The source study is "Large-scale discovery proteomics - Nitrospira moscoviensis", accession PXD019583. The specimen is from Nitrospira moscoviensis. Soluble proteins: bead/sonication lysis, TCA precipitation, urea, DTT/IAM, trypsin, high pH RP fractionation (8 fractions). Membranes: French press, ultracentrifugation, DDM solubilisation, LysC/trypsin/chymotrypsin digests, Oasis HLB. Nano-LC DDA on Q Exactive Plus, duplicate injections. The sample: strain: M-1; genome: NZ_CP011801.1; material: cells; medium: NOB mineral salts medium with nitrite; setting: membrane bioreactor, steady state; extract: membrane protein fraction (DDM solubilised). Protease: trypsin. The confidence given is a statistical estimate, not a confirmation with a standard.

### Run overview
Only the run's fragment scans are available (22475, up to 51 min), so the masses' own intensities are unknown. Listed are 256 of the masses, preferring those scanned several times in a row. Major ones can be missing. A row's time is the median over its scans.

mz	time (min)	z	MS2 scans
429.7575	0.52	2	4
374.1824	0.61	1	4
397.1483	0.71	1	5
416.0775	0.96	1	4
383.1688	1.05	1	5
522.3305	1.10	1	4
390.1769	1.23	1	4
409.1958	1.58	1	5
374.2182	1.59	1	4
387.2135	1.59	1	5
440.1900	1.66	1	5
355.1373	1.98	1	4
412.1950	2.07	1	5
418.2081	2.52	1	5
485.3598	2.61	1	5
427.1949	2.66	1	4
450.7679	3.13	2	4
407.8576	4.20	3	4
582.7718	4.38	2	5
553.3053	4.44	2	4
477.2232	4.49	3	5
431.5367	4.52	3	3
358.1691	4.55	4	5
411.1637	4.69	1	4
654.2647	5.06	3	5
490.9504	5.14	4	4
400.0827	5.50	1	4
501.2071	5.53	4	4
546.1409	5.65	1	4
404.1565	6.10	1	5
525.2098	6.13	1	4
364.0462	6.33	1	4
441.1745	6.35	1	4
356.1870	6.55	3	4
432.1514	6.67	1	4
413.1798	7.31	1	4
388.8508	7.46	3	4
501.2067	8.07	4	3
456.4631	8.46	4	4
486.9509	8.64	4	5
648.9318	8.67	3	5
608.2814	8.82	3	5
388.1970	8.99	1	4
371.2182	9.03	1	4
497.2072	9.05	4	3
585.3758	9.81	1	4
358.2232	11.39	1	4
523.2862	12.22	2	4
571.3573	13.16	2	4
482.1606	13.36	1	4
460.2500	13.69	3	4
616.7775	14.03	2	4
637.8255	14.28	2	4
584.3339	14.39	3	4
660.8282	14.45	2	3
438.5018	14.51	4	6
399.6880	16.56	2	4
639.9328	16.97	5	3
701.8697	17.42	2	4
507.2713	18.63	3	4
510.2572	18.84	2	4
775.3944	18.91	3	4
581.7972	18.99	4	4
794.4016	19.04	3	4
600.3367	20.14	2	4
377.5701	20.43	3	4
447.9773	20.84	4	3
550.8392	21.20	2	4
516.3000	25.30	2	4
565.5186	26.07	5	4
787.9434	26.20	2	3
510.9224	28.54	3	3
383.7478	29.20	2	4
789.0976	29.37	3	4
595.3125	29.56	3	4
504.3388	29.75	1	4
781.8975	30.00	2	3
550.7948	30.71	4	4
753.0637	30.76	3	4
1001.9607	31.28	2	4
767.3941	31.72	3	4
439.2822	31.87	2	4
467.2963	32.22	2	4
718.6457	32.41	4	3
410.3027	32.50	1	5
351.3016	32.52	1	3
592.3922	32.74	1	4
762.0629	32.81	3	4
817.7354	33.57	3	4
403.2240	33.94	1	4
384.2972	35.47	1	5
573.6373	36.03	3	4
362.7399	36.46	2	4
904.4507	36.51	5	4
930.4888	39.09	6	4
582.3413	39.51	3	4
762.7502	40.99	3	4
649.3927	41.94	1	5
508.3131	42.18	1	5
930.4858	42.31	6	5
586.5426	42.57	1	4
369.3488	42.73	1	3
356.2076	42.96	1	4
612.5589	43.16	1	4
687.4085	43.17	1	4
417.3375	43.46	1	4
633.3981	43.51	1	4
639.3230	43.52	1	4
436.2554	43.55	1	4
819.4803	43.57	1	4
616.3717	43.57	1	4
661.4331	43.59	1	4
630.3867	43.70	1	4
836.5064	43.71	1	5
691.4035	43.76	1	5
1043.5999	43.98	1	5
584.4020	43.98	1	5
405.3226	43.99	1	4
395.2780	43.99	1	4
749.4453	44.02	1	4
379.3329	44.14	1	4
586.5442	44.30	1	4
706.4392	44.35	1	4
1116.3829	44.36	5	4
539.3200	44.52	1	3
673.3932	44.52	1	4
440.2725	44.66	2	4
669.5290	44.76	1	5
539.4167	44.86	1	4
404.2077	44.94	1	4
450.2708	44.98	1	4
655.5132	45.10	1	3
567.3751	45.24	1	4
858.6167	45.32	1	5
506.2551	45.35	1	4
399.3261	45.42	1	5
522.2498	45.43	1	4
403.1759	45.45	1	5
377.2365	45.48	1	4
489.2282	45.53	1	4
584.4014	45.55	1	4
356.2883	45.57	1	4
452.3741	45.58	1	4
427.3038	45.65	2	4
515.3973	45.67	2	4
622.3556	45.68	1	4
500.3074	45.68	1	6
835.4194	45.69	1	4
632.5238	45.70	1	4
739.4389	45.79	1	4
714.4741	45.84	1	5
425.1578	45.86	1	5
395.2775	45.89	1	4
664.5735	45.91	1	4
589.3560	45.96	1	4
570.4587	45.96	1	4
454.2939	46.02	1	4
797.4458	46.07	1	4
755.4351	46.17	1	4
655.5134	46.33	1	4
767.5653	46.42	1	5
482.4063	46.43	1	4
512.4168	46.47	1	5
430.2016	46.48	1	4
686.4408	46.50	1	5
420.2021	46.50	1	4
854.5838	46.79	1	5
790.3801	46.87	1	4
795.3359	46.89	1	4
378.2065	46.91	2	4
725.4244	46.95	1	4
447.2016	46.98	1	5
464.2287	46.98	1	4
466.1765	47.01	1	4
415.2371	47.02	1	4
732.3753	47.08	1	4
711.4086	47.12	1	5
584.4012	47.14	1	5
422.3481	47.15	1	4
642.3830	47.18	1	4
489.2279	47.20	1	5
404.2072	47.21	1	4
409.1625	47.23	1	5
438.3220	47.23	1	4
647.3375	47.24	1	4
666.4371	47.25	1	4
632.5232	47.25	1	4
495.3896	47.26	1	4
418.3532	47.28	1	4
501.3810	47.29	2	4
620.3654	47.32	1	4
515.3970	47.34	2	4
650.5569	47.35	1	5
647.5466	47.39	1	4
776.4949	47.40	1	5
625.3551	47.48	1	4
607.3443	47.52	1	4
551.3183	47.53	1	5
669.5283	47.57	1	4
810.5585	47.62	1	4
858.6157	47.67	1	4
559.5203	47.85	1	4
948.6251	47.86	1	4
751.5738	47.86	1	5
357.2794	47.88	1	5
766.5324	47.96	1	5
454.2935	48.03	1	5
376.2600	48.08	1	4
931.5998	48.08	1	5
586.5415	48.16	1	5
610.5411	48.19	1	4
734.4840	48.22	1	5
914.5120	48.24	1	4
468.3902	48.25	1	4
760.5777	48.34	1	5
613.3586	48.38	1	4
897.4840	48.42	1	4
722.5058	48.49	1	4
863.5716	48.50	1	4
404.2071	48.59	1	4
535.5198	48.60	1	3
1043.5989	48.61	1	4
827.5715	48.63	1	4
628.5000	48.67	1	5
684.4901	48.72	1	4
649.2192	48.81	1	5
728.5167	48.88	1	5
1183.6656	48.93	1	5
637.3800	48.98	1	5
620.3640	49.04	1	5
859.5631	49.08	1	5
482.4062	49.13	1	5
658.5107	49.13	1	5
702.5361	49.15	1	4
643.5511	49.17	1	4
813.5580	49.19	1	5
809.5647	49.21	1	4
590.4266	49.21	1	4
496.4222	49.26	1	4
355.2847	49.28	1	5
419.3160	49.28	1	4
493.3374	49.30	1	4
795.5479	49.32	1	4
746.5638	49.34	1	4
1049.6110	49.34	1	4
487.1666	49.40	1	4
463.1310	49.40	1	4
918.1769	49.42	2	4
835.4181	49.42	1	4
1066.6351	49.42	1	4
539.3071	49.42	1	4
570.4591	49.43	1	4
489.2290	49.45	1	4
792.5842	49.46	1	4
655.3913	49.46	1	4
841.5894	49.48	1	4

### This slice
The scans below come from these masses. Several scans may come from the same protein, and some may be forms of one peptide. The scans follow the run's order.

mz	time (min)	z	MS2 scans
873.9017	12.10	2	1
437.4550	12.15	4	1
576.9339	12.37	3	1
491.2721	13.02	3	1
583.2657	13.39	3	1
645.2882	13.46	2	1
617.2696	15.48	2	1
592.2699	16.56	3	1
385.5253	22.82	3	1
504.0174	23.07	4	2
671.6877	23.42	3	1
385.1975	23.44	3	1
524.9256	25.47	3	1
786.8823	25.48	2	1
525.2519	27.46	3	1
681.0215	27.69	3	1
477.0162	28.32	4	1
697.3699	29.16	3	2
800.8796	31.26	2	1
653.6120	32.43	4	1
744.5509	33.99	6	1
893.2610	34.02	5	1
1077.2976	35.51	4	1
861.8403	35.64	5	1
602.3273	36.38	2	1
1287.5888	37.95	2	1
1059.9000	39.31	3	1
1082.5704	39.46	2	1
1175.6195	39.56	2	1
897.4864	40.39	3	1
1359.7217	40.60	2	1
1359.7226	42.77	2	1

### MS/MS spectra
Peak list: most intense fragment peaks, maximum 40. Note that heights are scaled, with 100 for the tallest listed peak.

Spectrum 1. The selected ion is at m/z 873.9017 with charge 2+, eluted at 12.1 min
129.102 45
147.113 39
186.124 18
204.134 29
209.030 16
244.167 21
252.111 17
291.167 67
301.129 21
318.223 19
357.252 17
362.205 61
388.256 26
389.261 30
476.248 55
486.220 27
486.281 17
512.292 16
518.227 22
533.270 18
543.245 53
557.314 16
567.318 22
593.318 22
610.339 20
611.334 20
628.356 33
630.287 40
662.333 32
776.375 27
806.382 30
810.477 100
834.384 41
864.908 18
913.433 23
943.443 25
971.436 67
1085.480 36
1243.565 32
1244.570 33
Ranked matches:
#1 GATERDGFHNWNASGK (very high, 99%)
Protein: Putative Vitamin B12 transporter BtuB (NITMOv2_1830, A0A0K2GBC1)
Explained peaks: y1-H2O = 129.102; y1 = 147.113; y2-H2O = 186.124; y2 = 204.134; int(HN) = 252.111; y3 = 291.167; int(NW) = 301.129; y4 = 362.205; y5 = 476.248; b9 2+ = 486.220; b10 2+ = 543.245; b6 = 630.287; y6 = 662.333; y7 = 776.375; a8 = 806.382; b8 = 834.384; p-H2O 2+ = 864.908; y8 = 913.433; a9 = 943.443; b9 = 971.436; b10 = 1085.480

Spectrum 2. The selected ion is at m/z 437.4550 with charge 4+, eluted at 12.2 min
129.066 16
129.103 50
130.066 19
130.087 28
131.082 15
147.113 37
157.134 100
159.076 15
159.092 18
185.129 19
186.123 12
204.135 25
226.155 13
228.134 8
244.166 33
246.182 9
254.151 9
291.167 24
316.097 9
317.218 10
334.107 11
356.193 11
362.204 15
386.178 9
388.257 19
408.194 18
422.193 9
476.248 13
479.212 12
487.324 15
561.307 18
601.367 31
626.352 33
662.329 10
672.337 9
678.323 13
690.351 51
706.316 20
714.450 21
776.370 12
The same neutral mass as scan 1, at another charge and at about the same time. The peaks in common include that scan's y1, y2, y3, y4, y5, y6 and y7.
Ranked matches:
#1 GATERDGFHNWNASGK (very high, 99%)
Protein: Putative Vitamin B12 transporter BtuB (NITMOv2_1830, A0A0K2GBC1)
Explained peaks: b2 = 129.066; y1-H2O = 129.103; y1-NH3 = 130.087; y1 = 147.113; imm. W = 159.092; y2-H2O = 186.123; y2 = 204.135; y3 = 291.167; y4 = 362.204; y5 = 476.248; y6 = 662.329; y7 = 776.370
Probably mixed in: GTLNVAAVK, charge 2, m/z 436.76; its peaks: b2 = 159.076; y2 = 246.182; y3 = 317.218; y4 = 388.257; y5 = 487.324; y6 = 601.367; y7 = 714.450

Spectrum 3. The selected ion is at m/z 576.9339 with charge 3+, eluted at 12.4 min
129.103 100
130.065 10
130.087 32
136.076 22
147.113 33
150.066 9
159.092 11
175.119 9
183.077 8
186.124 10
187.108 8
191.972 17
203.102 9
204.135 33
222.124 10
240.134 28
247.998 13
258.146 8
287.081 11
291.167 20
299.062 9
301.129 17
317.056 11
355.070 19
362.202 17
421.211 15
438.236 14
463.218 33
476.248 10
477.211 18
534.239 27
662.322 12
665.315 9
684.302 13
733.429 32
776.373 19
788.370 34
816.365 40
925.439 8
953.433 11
Against scan 1, the neutral mass is about 18.01 Da lighter. Recurring here: that scan's y1, y2, y3, y4, y5, y6 and y7. Shifted by that mass, divided by the ion's charge: that scan's b8 to 816.365, b9 to 953.433, b9 2+ to 477.211, b10 2+ to 534.239.
Ranked matches:
#1 GATERD[Dehydrated]GFHNWNASGK (low, 60%)
#2 GATE[Dehydrated]RDGFHNWNASGK (very low, 15%)
#3 GAT[Dehydrated]ERDGFHNWNASGK (very low, 10%)
Protein: Putative Vitamin B12 transporter BtuB (NITMOv2_1830, A0A0K2GBC1)
Explained peaks, taking the likeliest candidate: y1-H2O = 129.103; y1-NH3 = 130.087; y1 = 147.113; imm. W = 159.092; y2-H2O = 186.124; y2-NH3 = 187.108; y2 = 204.135; y3 = 291.167; y4 = 362.202; y5 = 476.248; b9 2+ = 477.211; b10 2+ = 534.239; y6 = 662.322; b12 2+ = 684.302; y7 = 776.373; a8 = 788.370; b8 = 816.365; b9 = 953.433

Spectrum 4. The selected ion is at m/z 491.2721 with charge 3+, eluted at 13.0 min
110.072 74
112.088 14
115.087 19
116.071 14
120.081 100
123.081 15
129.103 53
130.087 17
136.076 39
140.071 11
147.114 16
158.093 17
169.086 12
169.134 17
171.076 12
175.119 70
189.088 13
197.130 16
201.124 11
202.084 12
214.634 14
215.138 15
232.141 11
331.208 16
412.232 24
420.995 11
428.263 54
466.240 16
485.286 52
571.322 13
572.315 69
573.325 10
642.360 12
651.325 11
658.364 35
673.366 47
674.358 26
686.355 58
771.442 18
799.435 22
Ranked matches:
#1 SNQRSLITSGPVGR (very high, 99%)
Protein: Putative Vitamin B12 transporter BtuB (NITMOv2_1830, A0A0K2GBC1)
Explained peaks: imm. R-NH3 = 112.088; y1-NH3 = 158.093; int(PV-CO) = 169.134; int(TS-H2O) = 171.076; y1 = 175.119; int(TS) = 189.088; int(PV) = 197.130; int(SL) = 201.124; b2 = 202.084; y4 2+ = 214.634; int(IT) = 215.138; y2 = 232.141; y3 = 331.208; y4 = 428.263; y5 = 485.286; y6 = 572.315; a6 = 658.364; y7 = 673.366; b6 = 686.355; b7 = 799.435

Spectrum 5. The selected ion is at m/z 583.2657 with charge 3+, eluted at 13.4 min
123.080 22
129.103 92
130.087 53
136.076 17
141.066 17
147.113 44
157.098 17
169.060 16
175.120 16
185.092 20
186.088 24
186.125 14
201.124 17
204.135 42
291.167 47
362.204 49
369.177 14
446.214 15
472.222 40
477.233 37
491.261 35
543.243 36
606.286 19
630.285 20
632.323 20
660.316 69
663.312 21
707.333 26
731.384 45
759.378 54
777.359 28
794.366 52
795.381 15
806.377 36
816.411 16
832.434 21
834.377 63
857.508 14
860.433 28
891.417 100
Against scan 2, this peptide measures about 0.98 Da heavier. The peaks in common include that scan's y1, y2, y3 and y4. Shifted by that mass: scan 2's y5 to 477.233, y6 to 663.312, y7 to 777.359.
Ranked matches:
#1 GATERDGFHNWN[Deamidated]ASGK (very high, 99%)
Protein: Putative Vitamin B12 transporter BtuB (NITMOv2_1830, A0A0K2GBC1)
Explained peaks: y1-H2O = 129.103; y1-NH3 = 130.087; y1 = 147.113; y2-H2O = 186.125; y2 = 204.135; y3 = 291.167; y4 = 362.204; y5 = 477.233; b10 2+ = 543.243; b6 = 630.285; y6 = 663.312; y7 = 777.359; a8 = 806.377; b8 = 834.377

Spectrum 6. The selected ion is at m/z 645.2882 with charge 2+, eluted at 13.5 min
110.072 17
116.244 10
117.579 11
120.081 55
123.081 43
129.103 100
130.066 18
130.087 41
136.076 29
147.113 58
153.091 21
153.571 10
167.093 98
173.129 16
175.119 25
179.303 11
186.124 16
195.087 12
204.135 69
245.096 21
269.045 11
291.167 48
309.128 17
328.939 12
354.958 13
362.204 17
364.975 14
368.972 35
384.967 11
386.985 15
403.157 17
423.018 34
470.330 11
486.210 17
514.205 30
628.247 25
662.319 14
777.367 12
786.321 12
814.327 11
Ranked matches:
#1 DGFH[Carbamidomethyl]NWNASGK (low, 40%)
#2 [Carbamidomethyl]-DGFHNWNASGK (very low, 20%)
#3 D[Carbamidomethyl]GFHNWNASGK (very low, 10%)
Protein: Putative Vitamin B12 transporter BtuB (NITMOv2_1830, A0A0K2GBC1), if the peptide is right
Explained peaks, taking the likeliest candidate: imm. H = 110.072; imm. F = 120.081; y1-H2O = 129.103; y1-NH3 = 130.087; y1 = 147.113; y2-H2O = 186.124; y2 = 204.135; y3 = 291.167; y4 = 362.204; a4 = 486.210; b4 = 514.205; b5 = 628.247; b6 = 814.327

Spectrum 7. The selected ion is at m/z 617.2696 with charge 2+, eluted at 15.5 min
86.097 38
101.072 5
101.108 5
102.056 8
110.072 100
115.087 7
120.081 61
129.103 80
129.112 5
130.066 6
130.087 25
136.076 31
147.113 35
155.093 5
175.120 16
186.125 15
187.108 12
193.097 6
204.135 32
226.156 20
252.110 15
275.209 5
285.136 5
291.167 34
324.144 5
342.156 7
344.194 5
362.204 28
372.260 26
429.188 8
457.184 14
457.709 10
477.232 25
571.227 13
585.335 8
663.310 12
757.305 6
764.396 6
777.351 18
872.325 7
Against scan 5, this peptide measures about 514.25 Da lighter. The peaks in common include scan 5's y1, y2, y3, y4, y5, y6 and y7.
Ranked matches:
#1 DGFHNWN[Deamidated]ASGK (very high, 99%)
Protein: Putative Vitamin B12 transporter BtuB (NITMOv2_1830, A0A0K2GBC1)
Explained peaks: imm. K = 101.108; imm. H = 110.072; imm. F = 120.081; y1-H2O = 129.103; y1-NH3 = 130.087; y1 = 147.113; y2-H2O = 186.125; y2-NH3 = 187.108; y2 = 204.135; int(HN) = 252.110; int(FH) = 285.136; y3 = 291.167; int(GFH) = 342.156; y4-H2O = 344.194; y4 = 362.204; a4 = 429.188; b4 = 457.184; y8 2+ = 457.709; y5 = 477.232; b5 = 571.227; y6 = 663.310; b6 = 757.305; y7 = 777.351; b7 = 872.325

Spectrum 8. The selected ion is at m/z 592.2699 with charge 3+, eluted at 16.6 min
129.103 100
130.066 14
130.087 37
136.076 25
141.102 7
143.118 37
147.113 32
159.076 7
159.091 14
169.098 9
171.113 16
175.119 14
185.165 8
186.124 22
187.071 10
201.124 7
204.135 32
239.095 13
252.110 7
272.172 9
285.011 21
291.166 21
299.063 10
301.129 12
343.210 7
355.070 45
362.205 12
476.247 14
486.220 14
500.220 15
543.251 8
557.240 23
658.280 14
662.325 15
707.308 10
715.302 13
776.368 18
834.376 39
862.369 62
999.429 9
Against scan 2, the neutral mass is about 28.00 Da heavier. Recurring here: that scan's y1, y2, y3, y4, y5, y6 and y7.
Ranked matches:
#1 [Formyl]-GATERDGFHNWNASGK (high, 85%)
Protein: Putative Vitamin B12 transporter BtuB (NITMOv2_1830, A0A0K2GBC1)
Explained peaks: y1-H2O = 129.103; y1-NH3 = 130.087; y1 = 147.113; int(AS) = 159.076; imm. W = 159.091; y2-H2O = 186.124; y2 = 204.135; int(HN) = 252.110; y3 = 291.166; int(NW) = 301.129; y4 = 362.205; y5 = 476.247; b9 2+ = 500.220; b5 = 543.251; b10 2+ = 557.240; b6 = 658.280; y6 = 662.325; b12 2+ = 707.308; b7 = 715.302; y7 = 776.368; a8 = 834.376; b8 = 862.369; b9 = 999.429

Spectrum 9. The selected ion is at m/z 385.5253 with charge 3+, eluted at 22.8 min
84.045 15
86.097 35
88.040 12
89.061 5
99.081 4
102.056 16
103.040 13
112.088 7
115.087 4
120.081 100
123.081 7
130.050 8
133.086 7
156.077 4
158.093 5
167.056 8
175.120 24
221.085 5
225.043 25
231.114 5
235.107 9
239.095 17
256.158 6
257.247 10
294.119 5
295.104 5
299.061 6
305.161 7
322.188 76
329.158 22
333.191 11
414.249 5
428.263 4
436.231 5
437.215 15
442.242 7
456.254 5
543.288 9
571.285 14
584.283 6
Ranked matches:
#1 DGRLEFN[Deamidated]FR (very high, 99%)
Protein: Putative Vitamin B12 transporter BtuB (NITMOv2_1830, A0A0K2GBC1)
Explained peaks: imm. E-H2O = 84.045; imm. L/I = 86.097; a1 = 88.040; imm. E = 102.056; imm. R-NH3 = 112.088; imm. F = 120.081; b3-H2O 2+ = 156.077; y1-NH3 = 158.093; y1 = 175.120; y2-NH3 = 305.161; y2 = 322.188; b3 = 329.158; a4 = 414.249; y3 = 437.215; b4 = 442.242; a5 = 543.288; b5 = 571.285; y4 = 584.283

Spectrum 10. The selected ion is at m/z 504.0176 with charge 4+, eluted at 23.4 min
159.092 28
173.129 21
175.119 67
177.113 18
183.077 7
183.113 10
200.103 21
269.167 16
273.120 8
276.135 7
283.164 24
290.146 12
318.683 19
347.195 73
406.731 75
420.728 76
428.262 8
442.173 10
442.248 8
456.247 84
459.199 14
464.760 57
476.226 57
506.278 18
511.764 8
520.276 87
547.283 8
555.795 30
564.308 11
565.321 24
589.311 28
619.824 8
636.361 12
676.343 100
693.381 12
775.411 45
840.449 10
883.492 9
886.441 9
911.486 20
Ranked matches:
#1 RLASHAGFAQAQVSLWDR (very high, 99%)
Protein: Putative Vitamin B12 transporter BtuB (NITMOv2_1830, A0A0K2GBC1)
Explained peaks: imm. W = 159.092; y1 = 175.119; int(AQ) = 200.103; y2-NH3 = 273.120; int(AGF) = 276.135; b5 2+ = 283.164; y2 = 290.146; b6 2+ = 318.683; b7 2+ = 347.195; b8 2+ = 420.728; b4 = 428.262; b9 2+ = 456.247; y3-NH3 = 459.199; y3 = 476.226; b10-NH3 2+ = 511.764; b10 2+ = 520.276; b11-NH3 2+ = 547.283; b11 2+ = 555.795; b5 = 565.321; y4 = 589.311; b12 2+ = 619.824; b6 = 636.361; y5 = 676.343; b7 = 693.381; y6 = 775.411; b8 = 840.449; a9 = 883.492; y7-NH3 = 886.441; b9 = 911.486

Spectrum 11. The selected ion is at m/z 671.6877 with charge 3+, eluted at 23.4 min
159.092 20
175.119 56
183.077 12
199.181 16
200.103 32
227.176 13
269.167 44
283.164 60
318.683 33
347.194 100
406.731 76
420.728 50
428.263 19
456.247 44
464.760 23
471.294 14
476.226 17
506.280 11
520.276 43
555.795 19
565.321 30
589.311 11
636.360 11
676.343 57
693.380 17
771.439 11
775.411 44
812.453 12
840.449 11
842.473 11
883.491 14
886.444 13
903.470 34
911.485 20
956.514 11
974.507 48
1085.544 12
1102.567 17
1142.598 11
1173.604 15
The same neutral mass as scan 10, in a different charge state and at about the same time. Shared peaks include that scan's b9 2+, b10 2+, b11 2+, y1, y3, y4, y5 and y6.
Ranked matches:
#1 RLASHAGFAQAQVSLWDR (very high, 99%)
Protein: Putative Vitamin B12 transporter BtuB (NITMOv2_1830, A0A0K2GBC1)
Explained peaks: imm. W = 159.092; y1 = 175.119; int(AQ) = 200.103; b5 2+ = 283.164; b6 2+ = 318.683; b7 2+ = 347.194; b8 2+ = 420.728; b4 = 428.263; b9 2+ = 456.247; y3 = 476.226; b10 2+ = 520.276; b11 2+ = 555.795; b5 = 565.321; y4 = 589.311; b6 = 636.360; y5 = 676.343; b7 = 693.380; y6 = 775.411; a8 = 812.453; b8 = 840.449; a9 = 883.491; y7-NH3 = 886.444; y7 = 903.470; b9 = 911.485; y8 = 974.507; y9-NH3 = 1085.544; y9 = 1102.567; y10 = 1173.604

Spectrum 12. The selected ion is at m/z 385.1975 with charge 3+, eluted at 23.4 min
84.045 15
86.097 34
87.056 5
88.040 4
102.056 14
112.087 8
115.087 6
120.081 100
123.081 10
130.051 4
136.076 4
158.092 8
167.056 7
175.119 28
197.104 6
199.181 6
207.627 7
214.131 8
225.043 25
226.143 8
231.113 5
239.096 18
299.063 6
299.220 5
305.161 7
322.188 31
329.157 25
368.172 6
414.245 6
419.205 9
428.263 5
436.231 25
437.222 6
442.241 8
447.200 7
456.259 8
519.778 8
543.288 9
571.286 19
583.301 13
Relative to scan 9, this peptide measures about 0.98 Da lighter. The peaks in common include that scan's b3, b4, b5, y1 and y2. Moved by the same mass: scan 9's y3 to 436.231, y4 to 583.301.
Ranked matches:
#1 DGRLEFNFR (very high, 99%)
Protein: Putative Vitamin B12 transporter BtuB (NITMOv2_1830, A0A0K2GBC1)
Explained peaks: imm. E-H2O = 84.045; imm. L/I = 86.097; imm. N = 87.056; a1 = 88.040; imm. E = 102.056; imm. R-NH3 = 112.087; imm. F = 120.081; y1-NH3 = 158.092; y1 = 175.119; int(GR) = 214.131; y2-NH3 = 305.161; y2 = 322.188; b3 = 329.157; a4 = 414.245; y3-NH3 = 419.205; y3 = 436.231; b4 = 442.241; int(GRLE) = 456.259; y8 2+ = 519.778; a5 = 543.288; b5 = 571.286; y4 = 583.301

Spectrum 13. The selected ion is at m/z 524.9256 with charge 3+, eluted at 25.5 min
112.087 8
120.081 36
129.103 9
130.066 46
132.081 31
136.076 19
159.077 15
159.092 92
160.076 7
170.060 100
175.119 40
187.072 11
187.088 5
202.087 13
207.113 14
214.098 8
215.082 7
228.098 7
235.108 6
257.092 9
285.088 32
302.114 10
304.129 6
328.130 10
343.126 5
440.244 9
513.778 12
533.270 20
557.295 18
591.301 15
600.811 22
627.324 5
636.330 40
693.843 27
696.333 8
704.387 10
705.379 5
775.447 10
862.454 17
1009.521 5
Ranked matches:
#1 WDASSFSAINYRR (very high, 99%)
Protein: Putative Vitamin B12 transporter BtuB (NITMOv2_1830, A0A0K2GBC1)
Explained peaks: imm. R-NH3 = 112.087; imm. F = 120.081; imm. Y = 136.076; int(AS) = 159.077; imm. W = 159.092; y1 = 175.119; int(DA) = 187.072; int(SF-CO) = 207.113; int(SF) = 235.108; b2 = 302.114; y7 2+ = 440.244; y8 2+ = 513.778; y9 2+ = 557.295; y4-NH3 = 591.301; y10 2+ = 600.811; y11-H2O 2+ = 627.324; y11 2+ = 636.330; y12 2+ = 693.843; y5-NH3 = 704.387; y7-NH3 = 862.454; y8-NH3 = 1009.521

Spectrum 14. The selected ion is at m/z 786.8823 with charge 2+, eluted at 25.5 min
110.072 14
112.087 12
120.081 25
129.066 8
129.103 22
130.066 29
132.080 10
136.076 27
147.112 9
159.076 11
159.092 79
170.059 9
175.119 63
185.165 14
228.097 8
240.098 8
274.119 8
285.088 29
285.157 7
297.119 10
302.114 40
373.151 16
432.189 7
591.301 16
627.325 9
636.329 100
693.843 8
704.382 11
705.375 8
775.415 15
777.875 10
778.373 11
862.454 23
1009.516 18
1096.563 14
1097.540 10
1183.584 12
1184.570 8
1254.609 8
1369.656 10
The same neutral mass as scan 13, in a different charge state and at about the same time. The peaks in common include scan 13's b2, y1, y11 2+ and y12 2+.
Ranked matches:
#1 WDASSFSAINYRR (high, 90%)
Protein: Putative Vitamin B12 transporter BtuB (NITMOv2_1830, A0A0K2GBC1)
Explained peaks: imm. R-NH3 = 112.087; imm. F = 120.081; imm. Y = 136.076; int(AS) = 159.076; imm. W = 159.092; y1 = 175.119; a2 = 274.119; b2 = 302.114; b3 = 373.151; y4-NH3 = 591.301; y11-H2O 2+ = 627.325; y11 2+ = 636.329; y12 2+ = 693.843; y5-NH3 = 704.382; y6-NH3 = 775.415; p-H2O 2+ = 777.875; p-NH3 2+ = 778.373; y7-NH3 = 862.454; y8-NH3 = 1009.516; y9-NH3 = 1096.563; y10-NH3 = 1183.584; y12-NH3 = 1369.656

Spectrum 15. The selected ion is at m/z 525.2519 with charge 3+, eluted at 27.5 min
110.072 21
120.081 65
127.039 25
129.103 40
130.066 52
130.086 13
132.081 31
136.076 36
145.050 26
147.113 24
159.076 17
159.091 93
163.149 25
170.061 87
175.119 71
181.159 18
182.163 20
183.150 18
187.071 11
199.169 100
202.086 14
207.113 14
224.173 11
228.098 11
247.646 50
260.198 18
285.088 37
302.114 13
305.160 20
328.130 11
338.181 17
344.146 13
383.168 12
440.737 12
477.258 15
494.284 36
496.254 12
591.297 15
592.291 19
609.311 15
Against scan 13, the neutral mass is about 0.98 Da heavier. The peaks in common include that scan's b2 and y1. Shifted by that mass, divided by the ion's charge: scan 13's y7 2+ to 440.737.
Ranked matches:
#1 WDASSFSAIN[Deamidated]YRR (moderate, 65%)
Protein: Putative Vitamin B12 transporter BtuB (NITMOv2_1830, A0A0K2GBC1), if the peptide is right
Explained peaks: imm. F = 120.081; imm. Y = 136.076; imm. W = 159.091; y1 = 175.119; y3 2+ = 247.646; b2 = 302.114; y4 2+ = 305.160; y7 2+ = 440.737; y3-NH3 = 477.258; y3 = 494.284; y4-H2O = 591.297; y4-NH3 = 592.291; y4 = 609.311

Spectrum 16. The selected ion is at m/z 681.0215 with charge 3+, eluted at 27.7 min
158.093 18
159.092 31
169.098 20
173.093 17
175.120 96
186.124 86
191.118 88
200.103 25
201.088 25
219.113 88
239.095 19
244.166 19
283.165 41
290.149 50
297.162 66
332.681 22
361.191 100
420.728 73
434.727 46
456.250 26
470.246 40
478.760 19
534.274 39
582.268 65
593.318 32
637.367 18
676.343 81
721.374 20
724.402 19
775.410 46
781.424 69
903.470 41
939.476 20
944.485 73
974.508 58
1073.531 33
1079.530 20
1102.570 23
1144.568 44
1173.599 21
Compared with scan 10, the neutral mass is about 28.00 Da heavier. Shared peaks include scan 10's y1, y2, y5 and y6. Shifted by that mass, divided by the ion's charge: scan 10's b5 to 593.318, b5 2+ to 297.162, b6 2+ to 332.681, b7 to 721.374, b7 2+ to 361.191.
Ranked matches:
#1 [Formyl]-RLASHAGFAQAQVSLWDR (high, 85%)
Protein: Putative Vitamin B12 transporter BtuB (NITMOv2_1830, A0A0K2GBC1)
Explained peaks: y1-NH3 = 158.093; imm. W = 159.092; y1 = 175.120; int(FA-CO) = 191.118; int(AQ) = 200.103; int(FA) = 219.113; y2 = 290.149; b5 2+ = 297.162; b6 2+ = 332.681; b7 2+ = 361.191; b8 2+ = 434.727; b9 2+ = 470.246; b10 2+ = 534.274; b5 = 593.318; y5 = 676.343; b7 = 721.374; y6 = 775.410; y7 = 903.470; b9 = 939.476; y8 = 974.508; y9 = 1102.570; y10 = 1173.599

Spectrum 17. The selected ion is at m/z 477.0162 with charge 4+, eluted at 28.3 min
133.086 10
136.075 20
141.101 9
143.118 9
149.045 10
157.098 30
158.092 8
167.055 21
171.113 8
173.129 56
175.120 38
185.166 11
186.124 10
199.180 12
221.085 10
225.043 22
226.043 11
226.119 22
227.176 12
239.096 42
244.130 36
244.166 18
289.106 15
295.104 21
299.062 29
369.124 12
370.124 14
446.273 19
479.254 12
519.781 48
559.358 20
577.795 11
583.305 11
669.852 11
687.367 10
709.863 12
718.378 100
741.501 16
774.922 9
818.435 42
Relative to scan 12, this peptide measures about 751.47 Da heavier. Recurring here: scan 12's y1, y4 and y8 2+.
Ranked matches:
#1 LGVSLPK[Carbamidomethyl]DGRLEFNFR (low, 55%)
#2 LGVSLPKD[Carbamidomethyl]GRLEFNFR (very low, 15%)
Protein: Putative Vitamin B12 transporter BtuB (NITMOv2_1830, A0A0K2GBC1), if the peptide is right
Explained peaks, taking the likeliest candidate: a2 = 143.118; y1-NH3 = 158.092; b2 = 171.113; y1 = 175.120; int(GVS-H2O) = 226.119; int(GVS) = 244.130; y11 3+ = 479.254; y8 2+ = 519.781; y4 = 583.305; y10 2+ = 669.852; y11-NH3 2+ = 709.863; y11 2+ = 718.378; y12 2+ = 774.922; y13 2+ = 818.435

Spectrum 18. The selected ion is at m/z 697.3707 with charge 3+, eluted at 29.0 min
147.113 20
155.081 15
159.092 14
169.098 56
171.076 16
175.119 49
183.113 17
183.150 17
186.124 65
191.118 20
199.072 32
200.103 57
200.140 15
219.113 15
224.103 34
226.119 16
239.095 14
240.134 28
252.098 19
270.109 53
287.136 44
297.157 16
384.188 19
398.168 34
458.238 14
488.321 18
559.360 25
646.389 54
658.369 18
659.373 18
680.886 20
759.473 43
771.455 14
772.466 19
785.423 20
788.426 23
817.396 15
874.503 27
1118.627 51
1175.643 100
Ranked matches:
#1 ESAQVSGAK[Carbamidomethyl]GPFDLSASLLR (high, 90%)
Protein: Putative Vitamin B12 transporter BtuB (NITMOv2_1830, A0A0K2GBC1)
Explained peaks: int(GP) = 155.081; y1 = 175.119; b2-H2O = 199.072; int(AQ) = 200.103; b3-H2O = 270.109; int(SAQ) = 287.136; b4-H2O = 398.168; b9 2+ = 458.238; y4 = 488.321; y5 = 559.360; y6 = 646.389; y12 2+ = 680.886; y7 = 759.473; y15 2+ = 788.426; y8 = 874.503; y10 = 1118.627; y11 = 1175.643

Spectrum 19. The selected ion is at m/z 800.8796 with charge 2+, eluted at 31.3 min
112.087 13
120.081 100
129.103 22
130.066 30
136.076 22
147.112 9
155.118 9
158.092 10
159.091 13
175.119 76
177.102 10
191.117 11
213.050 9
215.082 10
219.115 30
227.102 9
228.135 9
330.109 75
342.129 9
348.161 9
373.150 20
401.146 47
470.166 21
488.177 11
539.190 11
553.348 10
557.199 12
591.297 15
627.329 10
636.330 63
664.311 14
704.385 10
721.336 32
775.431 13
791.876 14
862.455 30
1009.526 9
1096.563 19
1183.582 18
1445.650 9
Ranked matches:
#1 [Formyl]-WDASSFSAINYRR (low, 40%)
Protein: Putative Vitamin B12 transporter BtuB (NITMOv2_1830, A0A0K2GBC1), if the peptide is right
Explained peaks: imm. R-NH3 = 112.087; imm. F = 120.081; imm. Y = 136.076; y1-NH3 = 158.092; imm. W = 159.091; y1 = 175.119; b1 = 215.082; int(IN) = 228.135; b2 = 330.109; a3 = 373.150; b3 = 401.146; b4-H2O = 470.166; b4 = 488.177; b5-H2O = 557.199; y4-NH3 = 591.297; y11-H2O 2+ = 627.329; y11 2+ = 636.330; y5-NH3 = 704.385; p-H2O 2+ = 791.876; y7-NH3 = 862.455; y8-NH3 = 1009.526; y9-NH3 = 1096.563; y10-NH3 = 1183.582

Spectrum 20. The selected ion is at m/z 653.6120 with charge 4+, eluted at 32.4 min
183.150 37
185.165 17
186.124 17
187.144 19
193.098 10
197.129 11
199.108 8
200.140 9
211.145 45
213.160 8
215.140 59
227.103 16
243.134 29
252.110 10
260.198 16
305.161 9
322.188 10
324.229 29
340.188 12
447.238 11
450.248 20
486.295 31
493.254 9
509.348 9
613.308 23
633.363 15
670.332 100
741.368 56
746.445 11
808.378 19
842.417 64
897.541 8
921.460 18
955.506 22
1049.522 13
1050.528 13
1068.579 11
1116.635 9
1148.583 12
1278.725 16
Ranked matches:
#1 LEWQHNIQVGKPLLLTAGYQFR (very high, 99%)
Protein: Putative Vitamin B12 transporter BtuB (NITMOv2_1830, A0A0K2GBC1)
Explained peaks: int(PL-CO) = 183.150; int(GK) = 186.124; int(PL) = 211.145; a2 = 215.140; b2 = 243.134; int(HN) = 252.110; y2-NH3 = 305.161; y2 = 322.188; int(PLL) = 324.229; y3 = 450.248; int(QHNI) = 493.254; y4 = 613.308; y5 = 670.332; y6 = 741.368; b6 = 808.378; y7 = 842.417; b7 = 921.460; y8 = 955.506; b8 = 1049.522; b8 isotope = 1050.528; y9 = 1068.579; b9 = 1148.583; y11 = 1278.725

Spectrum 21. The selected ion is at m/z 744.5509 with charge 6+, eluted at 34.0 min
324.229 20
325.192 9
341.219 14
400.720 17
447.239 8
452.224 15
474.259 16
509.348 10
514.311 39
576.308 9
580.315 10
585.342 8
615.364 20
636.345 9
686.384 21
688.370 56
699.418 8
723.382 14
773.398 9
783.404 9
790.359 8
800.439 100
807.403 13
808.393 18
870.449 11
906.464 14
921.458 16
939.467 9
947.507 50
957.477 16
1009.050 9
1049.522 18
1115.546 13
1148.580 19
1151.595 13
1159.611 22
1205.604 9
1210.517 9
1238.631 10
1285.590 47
Ranked matches:
#1 LEWQHNIQVGKPLLLTAGYQFREEQGDASGFFGGATPNKR via the M+2 peak (high, 85%)
Protein: Putative Vitamin B12 transporter BtuB (NITMOv2_1830, A0A0K2GBC1)
Explained peaks: int(PLL) = 324.229; int(IQV) = 341.219; y8 2+ = 400.720; b7-H2O 2+ = 452.224; y9 2+ = 474.259; y4 = 514.311; y11 2+ = 576.308; y5 = 615.364; y6 = 686.384; y8-NH3 = 783.404; b6-H2O = 790.359; y8 = 800.439; b7 = 921.458; y9 = 947.507; b8 = 1049.522; b9 = 1148.580; y11 = 1151.595; b10 = 1205.604; y12 = 1238.631

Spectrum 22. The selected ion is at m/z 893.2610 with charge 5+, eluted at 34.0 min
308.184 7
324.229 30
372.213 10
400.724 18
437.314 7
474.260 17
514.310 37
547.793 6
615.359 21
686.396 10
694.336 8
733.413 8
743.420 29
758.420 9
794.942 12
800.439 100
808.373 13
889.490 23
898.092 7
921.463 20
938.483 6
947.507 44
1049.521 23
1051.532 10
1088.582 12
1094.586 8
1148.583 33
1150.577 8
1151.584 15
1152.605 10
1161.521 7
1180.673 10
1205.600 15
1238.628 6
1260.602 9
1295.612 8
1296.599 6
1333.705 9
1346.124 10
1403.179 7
Ranked matches:
#1 LEWQHNIQVGKPLLLTAGYQFREEQGDASGFFGGATPNKR via the M+2 peak (high, 90%)
Protein: Putative Vitamin B12 transporter BtuB (NITMOv2_1830, A0A0K2GBC1)
Explained peaks: y5 2+ = 308.184; int(PLL) = 324.229; y7 2+ = 372.213; y8 2+ = 400.724; int(PLLL) = 437.314; y9 2+ = 474.260; y4 = 514.310; y10 2+ = 547.793; y5 = 615.359; y6 = 686.396; b5 = 694.336; y7 = 743.420; y8 = 800.439; b6 = 808.373; b7 = 921.463; y9 = 947.507; b8 = 1049.521; y10 = 1094.586; b9 = 1148.583; b10 = 1205.600; y12 = 1238.628; y24 2+ = 1295.612; b11 = 1333.705; y25 2+ = 1346.124

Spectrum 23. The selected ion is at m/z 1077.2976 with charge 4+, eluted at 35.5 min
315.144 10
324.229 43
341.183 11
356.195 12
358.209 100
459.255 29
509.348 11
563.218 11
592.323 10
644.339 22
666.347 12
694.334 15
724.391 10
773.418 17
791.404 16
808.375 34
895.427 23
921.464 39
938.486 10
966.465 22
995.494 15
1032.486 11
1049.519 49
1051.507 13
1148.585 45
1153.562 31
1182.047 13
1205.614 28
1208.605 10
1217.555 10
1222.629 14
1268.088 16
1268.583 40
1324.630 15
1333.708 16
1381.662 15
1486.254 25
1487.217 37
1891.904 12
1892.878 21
Ranked matches:
#1 LEWQHNIQVGKPLLLTAGYQFREEQGDASGFFGGATPNK via the M+2 peak (very high, 99%)
Protein: Putative Vitamin B12 transporter BtuB (NITMOv2_1830, A0A0K2GBC1)
Explained peaks: int(WQ) = 315.144; int(PLL) = 324.229; y3-NH3 = 341.183; int(NIQ) = 356.195; y3 = 358.209; y4 = 459.255; y7 = 644.339; b5 = 694.334; y8 = 791.404; b6 = 808.375; b7 = 921.464; y9 = 938.486; y10 = 995.494; b8-NH3 = 1032.486; b8 = 1049.519; b9 = 1148.585; y12 = 1153.562; y22 2+ = 1182.047; b10 = 1205.614; y23 2+ = 1217.555; y24 2+ = 1268.088; y13 = 1268.583; y25 2+ = 1324.630; b11 = 1333.708; y28 2+ = 1486.254

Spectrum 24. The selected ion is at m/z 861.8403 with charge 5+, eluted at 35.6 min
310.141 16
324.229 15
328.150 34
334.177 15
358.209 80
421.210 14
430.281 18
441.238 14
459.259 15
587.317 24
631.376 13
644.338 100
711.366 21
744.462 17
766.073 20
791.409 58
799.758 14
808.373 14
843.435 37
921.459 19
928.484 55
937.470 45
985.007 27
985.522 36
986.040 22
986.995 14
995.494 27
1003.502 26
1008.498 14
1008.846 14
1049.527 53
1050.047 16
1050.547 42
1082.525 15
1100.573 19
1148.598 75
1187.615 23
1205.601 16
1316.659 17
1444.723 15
Ranked matches:
#1 LEWQHNIQVGKPLLLTAGYQFREEQGDASGFFGGATPNK via the M+1 peak (high, 85%)
Protein: Putative Vitamin B12 transporter BtuB (NITMOv2_1830, A0A0K2GBC1)
Explained peaks: int(PLL) = 324.229; y3 = 358.209; y4-H2O = 441.238; y4 = 459.259; y6 = 587.317; y7 = 644.338; y8 = 791.409; b6 = 808.373; b7 = 921.459; y10 = 995.494; b8 = 1049.527; y11 = 1082.525; b9 = 1148.598; b10-H2O = 1187.615; b10 = 1205.601; b11-NH3 = 1316.659

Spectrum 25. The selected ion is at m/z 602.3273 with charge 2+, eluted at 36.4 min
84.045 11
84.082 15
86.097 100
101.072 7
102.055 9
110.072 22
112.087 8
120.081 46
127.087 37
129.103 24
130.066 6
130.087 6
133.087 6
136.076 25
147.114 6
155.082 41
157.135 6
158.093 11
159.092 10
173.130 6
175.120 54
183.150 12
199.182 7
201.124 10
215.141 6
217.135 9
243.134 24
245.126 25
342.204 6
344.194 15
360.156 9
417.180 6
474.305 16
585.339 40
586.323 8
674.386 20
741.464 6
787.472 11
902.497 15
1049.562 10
Ranked matches:
#1 GPFDLS[Formyl]ASLLR (low, 45%)
#2 GPFDLSAS[Formyl]LLR (low, 45%)
Protein: Putative Vitamin B12 transporter BtuB (NITMOv2_1830, A0A0K2GBC1)
Explained peaks, taking the likeliest candidate: imm. L/I = 86.097; imm. R-NH3 = 112.087; imm. F = 120.081; a2 = 127.087; b2 = 155.082; y1-NH3 = 158.093; int(SL-CO) = 173.130; y1 = 175.120; int(SL) = 201.124; int(PFD) = 360.156; b4 = 417.180; y6 = 674.386; y7 = 787.472; y8 = 902.497; y9 = 1049.562

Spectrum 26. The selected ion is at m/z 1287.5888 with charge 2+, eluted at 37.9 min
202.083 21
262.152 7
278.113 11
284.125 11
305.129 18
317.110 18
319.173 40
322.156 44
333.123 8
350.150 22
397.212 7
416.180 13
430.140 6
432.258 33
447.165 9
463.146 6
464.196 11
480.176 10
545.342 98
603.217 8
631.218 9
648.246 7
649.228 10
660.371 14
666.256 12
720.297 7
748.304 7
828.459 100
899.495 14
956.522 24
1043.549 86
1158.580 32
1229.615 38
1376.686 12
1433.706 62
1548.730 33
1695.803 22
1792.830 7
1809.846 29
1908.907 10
Ranked matches:
#1 WYNSDVNFDGFADSGAPADILGSR (very high, 99%)
Protein: Putative Vitamin B12 transporter BtuB (NITMOv2_1830, A0A0K2GBC1)
Explained peaks: int(NS) = 202.083; y2 = 262.152; int(YN) = 278.113; int(PAD) = 284.125; int(NSD) = 317.110; y3 = 319.173; a2 = 322.156; b2 = 350.150; int(PADI) = 397.212; int(NSDV) = 416.180; y4 = 432.258; b3-NH3 = 447.165; b3 = 464.196; int(YNSD) = 480.176; y5 = 545.342; b5-H2O = 648.246; b5-NH3 = 649.228; y6 = 660.371; b5 = 666.256; y8 = 828.459; y9 = 899.495; y10 = 956.522; y11 = 1043.549; y12 = 1158.580; y13 = 1229.615; y14 = 1376.686; y15 = 1433.706; y16 = 1548.730; y17 = 1695.803; y18-NH3 = 1792.830; y18 = 1809.846; y19 = 1908.907

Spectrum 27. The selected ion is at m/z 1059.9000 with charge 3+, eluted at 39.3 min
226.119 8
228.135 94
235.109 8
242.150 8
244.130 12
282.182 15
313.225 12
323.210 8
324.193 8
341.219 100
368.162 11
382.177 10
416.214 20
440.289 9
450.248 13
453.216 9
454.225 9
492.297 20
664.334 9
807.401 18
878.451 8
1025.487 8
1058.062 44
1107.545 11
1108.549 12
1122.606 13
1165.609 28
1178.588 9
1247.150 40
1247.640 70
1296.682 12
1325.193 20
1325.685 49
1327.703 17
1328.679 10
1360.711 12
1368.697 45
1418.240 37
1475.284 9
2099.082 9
Ranked matches:
#1 NLIVSGVYSQPITSWWSQALTLARSNQR via the M+2 peak (high, 90%)
Protein: Putative Vitamin B12 transporter BtuB (NITMOv2_1830, A0A0K2GBC1)
Explained peaks: int(QP) = 226.119; b2 = 228.135; int(VSG) = 244.130; a3 = 313.225; b3-H2O = 323.210; b3-NH3 = 324.193; b3 = 341.219; b4 = 440.289; y18 2+ = 1058.062; y20 2+ = 1165.609; y21 2+ = 1247.150; y22 2+ = 1296.682; y23 2+ = 1325.193; y23 2+ isotope = 1325.685; y12-NH3 = 1327.703; y24 2+ = 1368.697; y25 2+ = 1418.240

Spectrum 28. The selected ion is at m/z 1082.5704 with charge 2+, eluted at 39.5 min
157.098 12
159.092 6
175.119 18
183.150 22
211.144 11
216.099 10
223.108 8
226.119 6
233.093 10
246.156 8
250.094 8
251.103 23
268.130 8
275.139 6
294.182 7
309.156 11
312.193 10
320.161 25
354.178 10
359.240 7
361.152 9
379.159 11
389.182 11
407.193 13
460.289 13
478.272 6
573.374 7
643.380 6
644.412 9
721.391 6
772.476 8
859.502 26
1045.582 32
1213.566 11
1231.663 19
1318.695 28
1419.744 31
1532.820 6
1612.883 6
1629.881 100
Ranked matches:
#1 GVYSQPITSWWSQALTLAR (very high, 99%)
Protein: Putative Vitamin B12 transporter BtuB (NITMOv2_1830, A0A0K2GBC1)
Explained peaks: b2 = 157.098; imm. W = 159.092; y1 = 175.119; int(PI-CO) = 183.150; int(PI) = 211.144; int(SQ) = 216.099; int(YS-CO) = 223.108; int(QP) = 226.119; int(YS-H2O) = 233.093; y2 = 246.156; int(YS) = 251.103; int(PIT-H2O) = 294.182; int(PIT) = 312.193; b3 = 320.161; y3 = 359.240; int(YSQ-H2O) = 361.152; int(YSQ) = 379.159; b4-H2O = 389.182; b4 = 407.193; y4 = 460.289; y5 = 573.374; y6 = 644.412; y7 = 772.476; y8 = 859.502; y9 = 1045.582; y10 = 1231.663; y11 = 1318.695; y12 = 1419.744; y13 = 1532.820; y14 = 1629.881

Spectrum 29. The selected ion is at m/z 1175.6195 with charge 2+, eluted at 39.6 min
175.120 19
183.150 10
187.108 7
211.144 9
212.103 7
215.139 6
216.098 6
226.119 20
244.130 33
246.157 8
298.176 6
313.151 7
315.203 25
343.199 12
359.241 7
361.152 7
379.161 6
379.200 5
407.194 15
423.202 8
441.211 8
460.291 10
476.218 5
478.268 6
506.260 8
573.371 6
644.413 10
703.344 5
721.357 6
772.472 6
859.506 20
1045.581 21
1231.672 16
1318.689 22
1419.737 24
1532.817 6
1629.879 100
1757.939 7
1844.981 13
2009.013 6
Relative to scan 28, this peptide measures about 186.10 Da heavier. The peaks in common include that scan's y7, y8, y9, y10, y11, y12, y13 and y14. Shifted by that mass: that scan's b2 to 343.199 (b4 here), b3 to 506.260 (b5 here).
Ranked matches:
#1 VSGVYSQPITSWWSQALTLAR (very high, 99%)
Protein: Putative Vitamin B12 transporter BtuB (NITMOv2_1830, A0A0K2GBC1)
Explained peaks: y1 = 175.120; int(PI-CO) = 183.150; b2 = 187.108; int(PI) = 211.144; int(IT) = 215.139; int(SQ) = 216.098; b3-H2O = 226.119; b3 = 244.130; y2 = 246.157; int(SQP) = 313.151; a4 = 315.203; b4 = 343.199; y3 = 359.241; int(YSQ-H2O) = 361.152; int(YSQ) = 379.161; int(SGVY) = 407.194; y4 = 460.291; int(YSQP) = 476.218; a5 = 478.268; b5 = 506.260; y5 = 573.371; y6 = 644.413; b7-H2O = 703.344; b7 = 721.357; y7 = 772.472; y8 = 859.506; y9 = 1045.581; y10 = 1231.672; y11 = 1318.689; y12 = 1419.737; y13 = 1532.817; y14 = 1629.879; y15 = 1757.939; y16 = 1844.981

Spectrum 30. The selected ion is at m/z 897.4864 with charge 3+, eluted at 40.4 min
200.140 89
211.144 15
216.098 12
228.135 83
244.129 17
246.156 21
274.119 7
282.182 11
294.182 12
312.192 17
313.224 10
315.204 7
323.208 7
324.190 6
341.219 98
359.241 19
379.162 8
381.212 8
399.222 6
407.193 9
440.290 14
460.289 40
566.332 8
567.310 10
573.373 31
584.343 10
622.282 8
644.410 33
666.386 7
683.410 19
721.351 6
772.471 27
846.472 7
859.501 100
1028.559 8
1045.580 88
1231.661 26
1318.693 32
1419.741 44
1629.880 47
Against scan 29, the neutral mass is about 340.21 Da heavier. The peaks in common include scan 29's y6, y7, y8, y9, y10, y11, y12 and y14. Moved by the same mass: that scan's b3 to 584.343 (b6 here), b4 to 683.410 (b7 here), b5 to 846.472 (b8 here).
Ranked matches:
#1 NLIVSGVYSQPITSWWSQALTLAR (very high, 99%)
Protein: Putative Vitamin B12 transporter BtuB (NITMOv2_1830, A0A0K2GBC1)
Explained peaks: a2 = 200.140; int(PI) = 211.144; int(SQ) = 216.098; b2 = 228.135; int(VSG) = 244.129; y2 = 246.156; int(SW) = 274.119; int(PIT-H2O) = 294.182; int(PIT) = 312.192; a3 = 313.224; b3-H2O = 323.208; b3-NH3 = 324.190; b3 = 341.219; y3 = 359.241; int(YSQ) = 379.162; int(PITS) = 399.222; int(SGVY) = 407.193; b4 = 440.290; y4 = 460.289; b6-H2O = 566.332; b6-NH3 = 567.310; y5 = 573.373; b6 = 584.343; y6 = 644.410; b7-NH3 = 666.386; b7 = 683.410; y7 = 772.471; b8 = 846.472; y8 = 859.501; y9-NH3 = 1028.559; y9 = 1045.580; y10 = 1231.661; y11 = 1318.693; y12 = 1419.741; y14 = 1629.880

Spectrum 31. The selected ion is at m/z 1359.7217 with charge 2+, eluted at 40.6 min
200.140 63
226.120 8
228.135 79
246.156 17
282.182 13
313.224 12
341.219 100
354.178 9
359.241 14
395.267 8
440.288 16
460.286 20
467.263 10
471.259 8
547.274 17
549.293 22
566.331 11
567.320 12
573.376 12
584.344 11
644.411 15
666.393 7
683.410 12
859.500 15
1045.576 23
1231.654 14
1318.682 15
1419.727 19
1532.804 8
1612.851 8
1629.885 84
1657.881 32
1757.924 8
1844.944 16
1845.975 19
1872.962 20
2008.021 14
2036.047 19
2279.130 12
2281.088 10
Compared with scan 30, the neutral mass is about 27.99 Da heavier. Shared peaks include that scan's y5, y6, y8, y9, y10, y11, y12 and y14.
Ranked matches:
#1 NLIVSGVYS[Formyl]QPITSWWSQALTLAR (high, 90%)
Protein: Putative Vitamin B12 transporter BtuB (NITMOv2_1830, A0A0K2GBC1)
Explained peaks: a2 = 200.140; int(QP) = 226.120; b2 = 228.135; y2 = 246.156; a3 = 313.224; b3 = 341.219; y3 = 359.241; b4 = 440.288; y4 = 460.286; b6-H2O = 566.331; b6-NH3 = 567.320; y5 = 573.376; b6 = 584.344; y6 = 644.411; b7-NH3 = 666.393; b7 = 683.410; y8 = 859.500; y9 = 1045.576; y10 = 1231.654; y11 = 1318.682; y12 = 1419.727; y13 = 1532.804; y14-NH3 = 1612.851; y14 = 1629.885; y15 = 1757.924; y16 = 1872.962; y17 = 2036.047; y20 = 2279.130

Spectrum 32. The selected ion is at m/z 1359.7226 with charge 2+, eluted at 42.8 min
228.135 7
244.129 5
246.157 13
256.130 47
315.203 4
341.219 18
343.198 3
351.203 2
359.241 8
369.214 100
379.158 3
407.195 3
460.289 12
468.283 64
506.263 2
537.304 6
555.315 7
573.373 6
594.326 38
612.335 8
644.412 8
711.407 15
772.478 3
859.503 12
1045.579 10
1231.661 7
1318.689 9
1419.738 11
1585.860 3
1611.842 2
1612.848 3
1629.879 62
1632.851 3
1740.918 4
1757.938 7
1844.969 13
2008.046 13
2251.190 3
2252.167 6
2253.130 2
Same precursor as scan 31, but 2 min later. A modification may sit on another residue here, which would move the fragments between the two sites. The peaks in common include that scan's y6, y8, y9, y10, y11, y12, y14 and y15.
Ranked matches:
#1 [Formyl]-NLIVSGVYSQPITSWWSQALTLAR (high, 90%)
Protein: Putative Vitamin B12 transporter BtuB (NITMOv2_1830, A0A0K2GBC1)
Explained peaks: a2 = 228.135; int(VSG) = 244.129; y2 = 246.157; b2 = 256.130; a3 = 341.219; int(VSGV) = 343.198; b3-H2O = 351.203; y3 = 359.241; b3 = 369.214; int(SGVY) = 407.195; y4 = 460.289; b4 = 468.283; b5-H2O = 537.304; b5 = 555.315; y5 = 573.373; b6-H2O = 594.326; b6 = 612.335; y6 = 644.412; b7 = 711.407; y8 = 859.503; y9 = 1045.579; y10 = 1231.661; y11 = 1318.689; y12 = 1419.738; y14-NH3 = 1612.848; y14 = 1629.879; y15-NH3 = 1740.918; y15 = 1757.938; y16 = 1844.969; y17 = 2008.046

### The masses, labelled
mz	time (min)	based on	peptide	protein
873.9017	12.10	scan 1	GATERDGFHNWNASGK	Putative Vitamin B12 transporter BtuB (A0A0K2GBC1)
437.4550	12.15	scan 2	GATERDGFHNWNASGK	Putative Vitamin B12 transporter BtuB (A0A0K2GBC1)
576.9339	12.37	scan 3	GATERD[Dehydrated]GFHNWNASGK (site uncertain)	Putative Vitamin B12 transporter BtuB (A0A0K2GBC1)
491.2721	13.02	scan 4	SNQRSLITSGPVGR	Putative Vitamin B12 transporter BtuB (A0A0K2GBC1)
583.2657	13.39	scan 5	GATERDGFHNWN[Deamidated]ASGK	Putative Vitamin B12 transporter BtuB (A0A0K2GBC1)
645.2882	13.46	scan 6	DGFH[Carbamidomethyl]NWNASGK (only a guess)	Putative Vitamin B12 transporter BtuB (A0A0K2GBC1), if the peptide is right
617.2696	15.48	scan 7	DGFHNWN[Deamidated]ASGK	Putative Vitamin B12 transporter BtuB (A0A0K2GBC1)
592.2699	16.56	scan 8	[Formyl]-GATERDGFHNWNASGK	Putative Vitamin B12 transporter BtuB (A0A0K2GBC1)
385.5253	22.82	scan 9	DGRLEFN[Deamidated]FR	Putative Vitamin B12 transporter BtuB (A0A0K2GBC1)
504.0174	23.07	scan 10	RLASHAGFAQAQVSLWDR	Putative Vitamin B12 transporter BtuB (A0A0K2GBC1)
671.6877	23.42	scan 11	RLASHAGFAQAQVSLWDR	Putative Vitamin B12 transporter BtuB (A0A0K2GBC1)
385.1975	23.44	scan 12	DGRLEFNFR	Putative Vitamin B12 transporter BtuB (A0A0K2GBC1)
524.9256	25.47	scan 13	WDASSFSAINYRR	Putative Vitamin B12 transporter BtuB (A0A0K2GBC1)
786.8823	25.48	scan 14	WDASSFSAINYRR	Putative Vitamin B12 transporter BtuB (A0A0K2GBC1)
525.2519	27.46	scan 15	WDASSFSAIN[Deamidated]YRR (uncertain)	Putative Vitamin B12 transporter BtuB (A0A0K2GBC1), if the peptide is right
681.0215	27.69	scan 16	[Formyl]-RLASHAGFAQAQVSLWDR	Putative Vitamin B12 transporter BtuB (A0A0K2GBC1)
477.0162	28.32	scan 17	LGVSLPK[Carbamidomethyl]DGRLEFNFR (uncertain)	Putative Vitamin B12 transporter BtuB (A0A0K2GBC1), if the peptide is right
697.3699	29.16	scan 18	ESAQVSGAK[Carbamidomethyl]GPFDLSASLLR	Putative Vitamin B12 transporter BtuB (A0A0K2GBC1)
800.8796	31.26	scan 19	[Formyl]-WDASSFSAINYRR (only a guess)	Putative Vitamin B12 transporter BtuB (A0A0K2GBC1), if the peptide is right
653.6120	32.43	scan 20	LEWQHNIQVGKPLLLTAGYQFR	Putative Vitamin B12 transporter BtuB (A0A0K2GBC1)
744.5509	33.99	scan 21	LEWQHNIQVGKPLLLTAGYQFREEQGDASGFFGGATPNKR via the M+2 peak	Putative Vitamin B12 transporter BtuB (A0A0K2GBC1)
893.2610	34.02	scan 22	LEWQHNIQVGKPLLLTAGYQFREEQGDASGFFGGATPNKR via the M+2 peak	Putative Vitamin B12 transporter BtuB (A0A0K2GBC1)
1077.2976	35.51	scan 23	LEWQHNIQVGKPLLLTAGYQFREEQGDASGFFGGATPNK via the M+2 peak	Putative Vitamin B12 transporter BtuB (A0A0K2GBC1)
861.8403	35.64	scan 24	LEWQHNIQVGKPLLLTAGYQFREEQGDASGFFGGATPNK via the M+1 peak	Putative Vitamin B12 transporter BtuB (A0A0K2GBC1)
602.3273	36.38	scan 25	GPFDLS[Formyl]ASLLR (site uncertain)	Putative Vitamin B12 transporter BtuB (A0A0K2GBC1)
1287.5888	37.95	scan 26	WYNSDVNFDGFADSGAPADILGSR	Putative Vitamin B12 transporter BtuB (A0A0K2GBC1)
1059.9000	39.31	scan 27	NLIVSGVYSQPITSWWSQALTLARSNQR via the M+2 peak	Putative Vitamin B12 transporter BtuB (A0A0K2GBC1)
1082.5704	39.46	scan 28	GVYSQPITSWWSQALTLAR	Putative Vitamin B12 transporter BtuB (A0A0K2GBC1)
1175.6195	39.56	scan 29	VSGVYSQPITSWWSQALTLAR	Putative Vitamin B12 transporter BtuB (A0A0K2GBC1)
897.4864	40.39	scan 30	NLIVSGVYSQPITSWWSQALTLAR	Putative Vitamin B12 transporter BtuB (A0A0K2GBC1)
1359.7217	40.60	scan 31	NLIVSGVYS[Formyl]QPITSWWSQALTLAR	Putative Vitamin B12 transporter BtuB (A0A0K2GBC1)
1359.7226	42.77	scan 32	[Formyl]-NLIVSGVYSQPITSWWSQALTLAR	Putative Vitamin B12 transporter BtuB (A0A0K2GBC1)

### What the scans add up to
- Scans 1, 2, 3, 4, 5, 7, 8, 9, 10, 11, 12, 13, 14, 16, 18, 20, 21, 22, 23, 24, 25, 26, 27, 28, 29, 30, 31 and 32: 16 peptides of Putative Vitamin B12 transporter BtuB (NITMOv2_1830, A0A0K2GBC1). These scans cover residues 189-237, 245-277, 282-319 and 356-412 of its 674 residues. Scans 6, 15, 17 and 19 may belong here too.